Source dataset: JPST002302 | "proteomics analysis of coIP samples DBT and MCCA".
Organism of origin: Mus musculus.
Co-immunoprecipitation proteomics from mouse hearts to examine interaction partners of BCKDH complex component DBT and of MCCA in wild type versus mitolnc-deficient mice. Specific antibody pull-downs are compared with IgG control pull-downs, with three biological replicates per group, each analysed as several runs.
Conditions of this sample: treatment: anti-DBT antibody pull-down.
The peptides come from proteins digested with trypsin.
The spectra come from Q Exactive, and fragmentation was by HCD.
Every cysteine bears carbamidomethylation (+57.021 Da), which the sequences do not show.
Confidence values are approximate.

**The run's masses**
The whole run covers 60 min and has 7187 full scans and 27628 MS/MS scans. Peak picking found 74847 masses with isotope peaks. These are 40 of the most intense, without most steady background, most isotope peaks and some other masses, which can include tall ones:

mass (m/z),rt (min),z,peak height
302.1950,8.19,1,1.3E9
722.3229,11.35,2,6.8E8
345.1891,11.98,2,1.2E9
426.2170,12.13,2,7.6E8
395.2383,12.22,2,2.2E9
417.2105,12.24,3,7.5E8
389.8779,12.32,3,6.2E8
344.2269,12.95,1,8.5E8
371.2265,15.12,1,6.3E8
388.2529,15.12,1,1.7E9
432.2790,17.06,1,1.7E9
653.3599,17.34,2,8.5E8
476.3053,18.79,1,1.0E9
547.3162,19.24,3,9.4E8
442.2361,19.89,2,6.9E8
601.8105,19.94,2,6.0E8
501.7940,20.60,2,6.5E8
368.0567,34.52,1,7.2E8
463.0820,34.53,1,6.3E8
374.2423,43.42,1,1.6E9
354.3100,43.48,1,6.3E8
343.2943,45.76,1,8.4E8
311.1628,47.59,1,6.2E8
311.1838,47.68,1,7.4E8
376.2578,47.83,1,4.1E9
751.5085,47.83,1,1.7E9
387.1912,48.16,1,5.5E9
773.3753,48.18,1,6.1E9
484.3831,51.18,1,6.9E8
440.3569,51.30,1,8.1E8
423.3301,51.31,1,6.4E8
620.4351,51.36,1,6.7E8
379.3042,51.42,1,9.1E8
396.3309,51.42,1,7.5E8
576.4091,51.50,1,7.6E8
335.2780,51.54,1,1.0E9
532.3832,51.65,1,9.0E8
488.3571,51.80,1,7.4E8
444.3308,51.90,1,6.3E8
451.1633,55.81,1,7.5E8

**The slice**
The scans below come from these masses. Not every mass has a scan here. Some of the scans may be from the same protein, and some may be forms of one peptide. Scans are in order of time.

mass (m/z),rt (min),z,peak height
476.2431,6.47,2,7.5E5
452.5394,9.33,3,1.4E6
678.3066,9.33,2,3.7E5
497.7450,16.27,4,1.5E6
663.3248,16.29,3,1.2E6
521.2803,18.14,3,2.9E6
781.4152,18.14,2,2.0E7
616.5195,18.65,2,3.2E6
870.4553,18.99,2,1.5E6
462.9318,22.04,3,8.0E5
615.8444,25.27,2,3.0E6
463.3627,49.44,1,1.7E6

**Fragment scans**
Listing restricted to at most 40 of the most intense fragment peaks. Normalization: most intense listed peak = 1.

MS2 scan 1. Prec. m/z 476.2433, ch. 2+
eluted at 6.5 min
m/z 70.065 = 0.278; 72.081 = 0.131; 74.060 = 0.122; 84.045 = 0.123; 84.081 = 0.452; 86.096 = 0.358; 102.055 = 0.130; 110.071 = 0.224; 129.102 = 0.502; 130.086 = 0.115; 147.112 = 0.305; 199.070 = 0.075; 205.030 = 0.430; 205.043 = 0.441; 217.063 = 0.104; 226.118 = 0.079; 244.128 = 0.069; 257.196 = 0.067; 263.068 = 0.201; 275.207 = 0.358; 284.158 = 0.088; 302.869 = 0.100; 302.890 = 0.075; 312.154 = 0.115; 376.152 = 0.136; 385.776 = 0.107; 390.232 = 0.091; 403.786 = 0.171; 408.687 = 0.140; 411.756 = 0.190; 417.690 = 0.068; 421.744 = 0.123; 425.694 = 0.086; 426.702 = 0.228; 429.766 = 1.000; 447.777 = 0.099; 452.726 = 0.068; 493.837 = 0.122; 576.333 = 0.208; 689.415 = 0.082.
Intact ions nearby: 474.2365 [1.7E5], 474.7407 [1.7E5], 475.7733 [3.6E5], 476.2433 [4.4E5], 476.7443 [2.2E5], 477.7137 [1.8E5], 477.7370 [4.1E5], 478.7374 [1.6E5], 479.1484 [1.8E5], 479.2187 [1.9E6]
Fragment assignments: 72.08 imm. V | 84.08 imm. K-NH3 | 86.10 imm. L/I | 129.10 y1-H2O+ | 130.09 y1-NH3+ | 147.11 y1+ | 199.07 b2-CH4SO+ | 257.20 y2-H2O+ | 263.07 b2+ | 275.21 y2+ | 312.15 b3-CH4SO+ | 376.15 b3+ | 390.23 y3+ | 576.33 y5+ | 689.42 y6+
Proposed peptides: {"M[Oxidation]DLSVDKK": 0.99}
Source protein: Trinucleotide repeat-containing gene 6B protein (Tnrc6b, Q8BKI2)

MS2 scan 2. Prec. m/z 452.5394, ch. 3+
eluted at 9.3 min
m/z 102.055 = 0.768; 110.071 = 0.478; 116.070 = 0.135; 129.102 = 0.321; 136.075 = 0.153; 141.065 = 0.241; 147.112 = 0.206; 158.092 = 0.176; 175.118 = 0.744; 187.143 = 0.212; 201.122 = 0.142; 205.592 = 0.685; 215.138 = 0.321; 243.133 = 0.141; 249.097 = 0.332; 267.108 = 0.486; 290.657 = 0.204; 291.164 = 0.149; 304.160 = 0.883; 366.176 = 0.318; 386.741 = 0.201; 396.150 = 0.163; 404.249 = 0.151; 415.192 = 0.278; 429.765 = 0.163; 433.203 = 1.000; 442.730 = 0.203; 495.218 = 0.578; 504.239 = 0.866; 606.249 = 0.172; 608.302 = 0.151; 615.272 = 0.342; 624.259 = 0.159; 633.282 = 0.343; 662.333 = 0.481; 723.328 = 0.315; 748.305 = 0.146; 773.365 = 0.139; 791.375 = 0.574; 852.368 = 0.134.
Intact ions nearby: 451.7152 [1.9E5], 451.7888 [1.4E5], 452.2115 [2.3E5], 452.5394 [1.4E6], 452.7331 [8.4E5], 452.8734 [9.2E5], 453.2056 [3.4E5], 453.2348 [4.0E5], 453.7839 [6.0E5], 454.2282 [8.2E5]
Fragment assignments: 102.06 imm. E | 110.07 imm. H | 158.09 y1-NH3+ | 175.12 y1+ | 201.12 a2+ | 215.14 internal EL-CO | 243.13 internal EL | 267.11 internal Q[Deamidated]H | 304.16 y2+ | 366.18 b3+ | 396.15 internal Q[Deamidated]HE | 415.19 y3-H2O+ | 433.20 y3+ | 495.22 b4+ | 504.24 y4+ | 608.30 b5+ | 615.27 y5-H2O+ | 633.28 y5+ | 723.33 b6+ | 748.31 y6+ | 852.37 b7+
Proposed peptides: {"VQ[Deamidated]HELDEAEER": 0.95}
Source protein: Myosin-6 (Myh6, Q02566) (or a close relative)

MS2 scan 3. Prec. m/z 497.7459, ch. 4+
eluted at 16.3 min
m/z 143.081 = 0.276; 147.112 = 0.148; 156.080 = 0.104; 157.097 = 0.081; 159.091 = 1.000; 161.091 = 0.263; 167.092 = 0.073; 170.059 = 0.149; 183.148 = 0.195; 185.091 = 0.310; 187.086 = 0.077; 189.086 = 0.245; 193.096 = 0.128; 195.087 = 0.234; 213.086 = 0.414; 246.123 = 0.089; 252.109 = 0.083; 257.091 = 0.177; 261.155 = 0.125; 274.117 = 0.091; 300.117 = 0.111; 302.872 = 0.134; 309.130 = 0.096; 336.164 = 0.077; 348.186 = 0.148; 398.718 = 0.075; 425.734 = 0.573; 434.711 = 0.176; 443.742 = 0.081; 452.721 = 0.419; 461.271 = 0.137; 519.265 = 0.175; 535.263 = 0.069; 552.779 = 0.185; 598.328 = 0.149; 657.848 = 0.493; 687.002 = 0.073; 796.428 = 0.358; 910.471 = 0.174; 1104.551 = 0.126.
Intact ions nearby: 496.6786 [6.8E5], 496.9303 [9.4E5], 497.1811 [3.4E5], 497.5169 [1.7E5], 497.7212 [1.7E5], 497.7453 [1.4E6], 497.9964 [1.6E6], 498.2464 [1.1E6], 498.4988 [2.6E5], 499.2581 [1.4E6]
Fragment assignments: 147.11 y1+ | 157.10 internal SP-CO | 159.09 imm. W | 161.09 a2+ | 167.09 internal GH-CO | 185.09 internal SP | 189.09 b2+ | 195.09 internal GH | 213.09 internal PD | 246.12 internal WS-CO | 252.11 internal HN | 261.16 y2+ | 274.12 internal WS | 300.12 internal SPD | 309.13 internal GHN | 336.16 internal PTH | 348.19 y3+ | 398.72 y7++ | 461.27 y4+ | 519.27 internal PIGHN | 552.78 y10++ | 598.33 y5+ | 657.85 y12++ | 796.43 y7+ | 910.47 y8+ | 1104.55 y10+
Proposed peptides: {"STWSPDPIGHNPTHLSNK": 0.99}
Source protein: Trinucleotide repeat-containing gene 6B protein (Tnrc6b, Q8BKI2)

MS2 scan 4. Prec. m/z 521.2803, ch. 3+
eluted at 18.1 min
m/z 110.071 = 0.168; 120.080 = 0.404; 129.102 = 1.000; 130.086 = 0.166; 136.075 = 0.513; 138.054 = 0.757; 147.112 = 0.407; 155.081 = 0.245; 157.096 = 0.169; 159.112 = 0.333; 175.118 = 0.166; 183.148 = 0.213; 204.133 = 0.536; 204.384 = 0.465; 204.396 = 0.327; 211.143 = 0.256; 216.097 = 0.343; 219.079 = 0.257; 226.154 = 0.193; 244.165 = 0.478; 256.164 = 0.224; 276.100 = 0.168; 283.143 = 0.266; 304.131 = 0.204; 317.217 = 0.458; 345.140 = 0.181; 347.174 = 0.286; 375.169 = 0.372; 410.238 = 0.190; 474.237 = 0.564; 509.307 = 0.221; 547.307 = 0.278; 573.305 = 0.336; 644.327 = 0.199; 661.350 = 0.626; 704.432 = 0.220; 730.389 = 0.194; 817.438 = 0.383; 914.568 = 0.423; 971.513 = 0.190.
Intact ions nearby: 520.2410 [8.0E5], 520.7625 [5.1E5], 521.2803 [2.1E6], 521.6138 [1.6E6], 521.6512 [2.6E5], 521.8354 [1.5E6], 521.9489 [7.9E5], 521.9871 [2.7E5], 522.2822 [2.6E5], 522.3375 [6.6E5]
Fragment assignments: 129.10 y1-H2O+ | 130.09 y1-NH3+ | 147.11 y1+ | 155.08 b2-CH4SO+ | 159.11 y3++ | 204.13 y2+ | 219.08 b2+ | 256.16 internal GVV | 276.10 b3+ | 304.13 internal M[Oxidation]GV | 317.22 y3+ | 345.14 internal NTE | 347.17 a4+ | 375.17 b4+ | 410.24 b5-CH4SO+ | 474.24 b5+ | 509.31 b6-CH4SO+ | 547.31 y5+ | 573.31 b6+ | 644.33 y6-NH3+ | 661.35 y6+ | 817.44 y8+ | 971.51 y10-H2O+
Proposed peptides: {"AM[Oxidation]GVVVATGVNTEIGK": 0.99}
Source protein: Sarcoplasmic/endoplasmic reticulum calcium ATPase 2 (Atp2a2, O55143)

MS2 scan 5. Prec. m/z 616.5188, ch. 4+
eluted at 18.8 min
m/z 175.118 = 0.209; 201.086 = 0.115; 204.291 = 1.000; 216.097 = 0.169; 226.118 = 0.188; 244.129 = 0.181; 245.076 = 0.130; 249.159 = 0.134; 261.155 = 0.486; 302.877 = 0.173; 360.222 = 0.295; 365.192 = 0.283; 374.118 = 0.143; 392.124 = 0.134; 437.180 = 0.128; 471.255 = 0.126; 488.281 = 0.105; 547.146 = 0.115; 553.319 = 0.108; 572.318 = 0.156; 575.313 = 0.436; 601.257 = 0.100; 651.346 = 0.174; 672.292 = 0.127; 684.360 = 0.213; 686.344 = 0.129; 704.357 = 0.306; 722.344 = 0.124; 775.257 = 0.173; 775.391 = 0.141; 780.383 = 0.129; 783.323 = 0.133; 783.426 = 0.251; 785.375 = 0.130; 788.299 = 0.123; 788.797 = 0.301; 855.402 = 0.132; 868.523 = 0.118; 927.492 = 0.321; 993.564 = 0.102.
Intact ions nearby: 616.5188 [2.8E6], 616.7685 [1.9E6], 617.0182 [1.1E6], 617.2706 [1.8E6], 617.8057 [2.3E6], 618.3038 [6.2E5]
Fragment assignments: 244.13 y2-NH3+ | 261.16 y2+ | 360.22 y3+ | 365.19 b3+ | 471.26 y4-NH3+ | 488.28 y4+ | 547.15 b4+ | 575.31 y5+ | 686.34 y6-H2O+ | 704.36 y6+ | 775.26 b6+ | 775.39 y7+ | 780.38 y14++ | 788.30 b13++
Proposed peptides: {"VQHELDEAEERADIAESQVNK, carrying an iron(III) ion in place of three protons (+52.911 Da) at an undetermined site": 0.90}
Source protein: Myosin-6 (Myh6, Q02566) (or a close relative)

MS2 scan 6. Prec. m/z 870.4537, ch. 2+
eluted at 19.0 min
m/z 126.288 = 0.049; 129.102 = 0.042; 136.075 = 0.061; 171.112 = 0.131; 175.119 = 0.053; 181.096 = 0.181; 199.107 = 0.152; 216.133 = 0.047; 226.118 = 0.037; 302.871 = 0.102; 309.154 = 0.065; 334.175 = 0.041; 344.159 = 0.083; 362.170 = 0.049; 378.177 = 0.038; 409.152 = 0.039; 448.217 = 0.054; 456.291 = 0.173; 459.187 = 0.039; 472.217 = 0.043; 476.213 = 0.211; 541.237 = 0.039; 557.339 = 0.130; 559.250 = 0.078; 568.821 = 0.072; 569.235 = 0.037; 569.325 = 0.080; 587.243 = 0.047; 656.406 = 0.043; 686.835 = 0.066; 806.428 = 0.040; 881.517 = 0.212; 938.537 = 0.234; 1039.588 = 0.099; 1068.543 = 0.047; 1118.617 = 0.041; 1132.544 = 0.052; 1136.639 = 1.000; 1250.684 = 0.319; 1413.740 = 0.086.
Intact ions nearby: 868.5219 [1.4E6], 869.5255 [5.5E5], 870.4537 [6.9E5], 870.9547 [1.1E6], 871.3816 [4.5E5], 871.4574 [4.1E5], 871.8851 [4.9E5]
Fragment assignments: 136.08 imm. Y | 171.11 internal PT-CO | 175.12 y1+ | 181.10 internal PT-H2O | 199.11 internal PT | 226.12 b3+ | 309.15 b4-H2O+ | 344.16 internal PTY-H2O | 362.17 internal PTY | 456.29 y4+ | 472.22 b5-H2O+ | 476.21 internal PTYN | 557.34 y5+ | 568.82 y11++ | 569.33 y11++ isotope | 587.24 b6-NH3+ | 656.41 y6+ | 806.43 y15++ | 881.52 y8+ | 938.54 y9+ | 1039.59 y10+ | 1136.64 y11+ | 1250.68 y12+ | 1413.74 y13+
Proposed peptides: {"GAPTYNPTGPQVTPLAR": 0.75}

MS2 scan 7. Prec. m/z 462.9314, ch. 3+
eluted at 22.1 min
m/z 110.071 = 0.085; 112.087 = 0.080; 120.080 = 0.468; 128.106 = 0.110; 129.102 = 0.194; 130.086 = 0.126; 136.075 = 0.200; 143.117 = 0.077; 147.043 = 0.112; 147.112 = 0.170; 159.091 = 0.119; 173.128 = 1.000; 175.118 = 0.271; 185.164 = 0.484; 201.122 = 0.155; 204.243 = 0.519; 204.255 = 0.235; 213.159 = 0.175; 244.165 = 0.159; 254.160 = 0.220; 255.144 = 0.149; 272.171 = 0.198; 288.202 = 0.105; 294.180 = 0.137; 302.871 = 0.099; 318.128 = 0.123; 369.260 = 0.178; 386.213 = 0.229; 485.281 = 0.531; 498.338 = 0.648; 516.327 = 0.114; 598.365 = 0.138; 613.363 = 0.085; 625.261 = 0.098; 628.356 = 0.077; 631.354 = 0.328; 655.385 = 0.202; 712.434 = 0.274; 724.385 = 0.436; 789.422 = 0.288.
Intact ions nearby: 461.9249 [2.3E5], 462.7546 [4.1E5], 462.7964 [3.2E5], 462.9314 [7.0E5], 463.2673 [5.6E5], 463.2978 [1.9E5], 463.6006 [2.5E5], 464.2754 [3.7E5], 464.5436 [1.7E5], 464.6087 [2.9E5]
Fragment assignments: 112.09 imm. R-NH3 | 120.08 b2-NH3++ | 175.12 y1+ | 254.16 y2-H2O+ | 255.14 y2-NH3+ | 272.17 y2+ | 369.26 b3+ | 386.21 y3+ | 485.28 y4+ | 516.33 b4+ | 598.37 y5+ | 631.35 b5+ | 655.39 y6+ | 789.42 b7+
Proposed peptides: {"RVLFDTGLVNPR": 0.99}
Source protein: Nidogen-1 (Nid1, P10493)

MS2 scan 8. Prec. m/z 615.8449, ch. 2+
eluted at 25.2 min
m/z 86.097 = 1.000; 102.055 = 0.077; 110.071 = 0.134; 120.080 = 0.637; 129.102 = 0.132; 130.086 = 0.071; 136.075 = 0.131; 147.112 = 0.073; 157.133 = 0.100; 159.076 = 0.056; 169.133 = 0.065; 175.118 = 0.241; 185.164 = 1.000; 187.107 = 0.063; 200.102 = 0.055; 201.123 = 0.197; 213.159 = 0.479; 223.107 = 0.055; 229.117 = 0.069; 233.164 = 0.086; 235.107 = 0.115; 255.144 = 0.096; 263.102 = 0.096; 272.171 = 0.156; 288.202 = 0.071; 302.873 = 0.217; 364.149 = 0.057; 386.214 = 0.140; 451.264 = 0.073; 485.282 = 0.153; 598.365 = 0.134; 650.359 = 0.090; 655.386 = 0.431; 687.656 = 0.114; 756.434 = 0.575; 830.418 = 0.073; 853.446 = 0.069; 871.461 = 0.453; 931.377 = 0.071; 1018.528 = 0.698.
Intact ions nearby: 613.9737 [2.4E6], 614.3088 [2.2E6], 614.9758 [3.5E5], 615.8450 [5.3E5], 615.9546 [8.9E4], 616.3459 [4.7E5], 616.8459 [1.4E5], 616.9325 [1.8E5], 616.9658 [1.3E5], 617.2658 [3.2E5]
Relative to scan 7, the neutral mass is about 156.10 Da lighter. The peaks in common include scan 7's y1+, y2+, y3+, y4+, y5+ and y6+. Moved by the same mass: that scan's b3+ to 213.16 (b2+ here).
Fragment assignments: 86.10 imm. L/I | 120.08 imm. F | 159.08 internal TG | 175.12 y1+ | 185.16 a2+ | 213.16 b2+ | 235.11 internal FD-CO | 255.14 y2-NH3+ | 263.10 internal FD | 272.17 y2+ | 364.15 internal FDT | 386.21 y3+ | 485.28 y4+ | 598.37 y5+ | 655.39 y6+ | 756.43 y7+ | 853.45 y8-H2O+ | 871.46 y8+ | 1018.53 y9+
Proposed peptides: {"VLFDTGLVNPR": 0.99}
Source protein: Nidogen-1 (Nid1, P10493)

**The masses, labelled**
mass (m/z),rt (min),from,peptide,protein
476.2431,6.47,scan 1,M[Oxidation]DLSVDKK,Tnrc6b
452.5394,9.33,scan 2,VQ[Deamidated]HELDEAEER,Myh6 (or a close relative)
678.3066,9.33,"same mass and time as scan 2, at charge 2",VQ[Deamidated]HELDEAEER,Myh6 (or a close relative)
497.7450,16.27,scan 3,STWSPDPIGHNPTHLSNK,Tnrc6b
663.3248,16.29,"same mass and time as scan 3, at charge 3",STWSPDPIGHNPTHLSNK,Tnrc6b
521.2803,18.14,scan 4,AM[Oxidation]GVVVATGVNTEIGK,Atp2a2
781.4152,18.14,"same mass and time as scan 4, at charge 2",AM[Oxidation]GVVVATGVNTEIGK,Atp2a2
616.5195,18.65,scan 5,VQHELDEAEERADIAESQVNK with an iron(III) ion in place of three protons (+52.911 Da); the site is not settled,Myh6 (or a close relative)
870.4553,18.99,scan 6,GAPTYNPTGPQVTPLAR (uncertain),-
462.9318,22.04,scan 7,RVLFDTGLVNPR,Nid1
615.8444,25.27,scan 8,VLFDTGLVNPR,Nid1
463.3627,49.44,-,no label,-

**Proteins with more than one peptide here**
- Scans 1 and 3: 2 peptides of Trinucleotide repeat-containing gene 6B protein (Tnrc6b, Q8BKI2). These scans cover residues 1117-1124 and 1544-1561 of its 1810 residues.
- Scans 2 and 5: 2 peptides of Myosin-6 (Myh6, Q02566). These scans cover residues 1901-1921 of its 1938 residues. Each could also come from a close relative.
- Scans 7 and 8: 2 peptides of Nidogen-1 (Nid1, P10493). These scans cover residues 1054-1065 of its 1245 residues.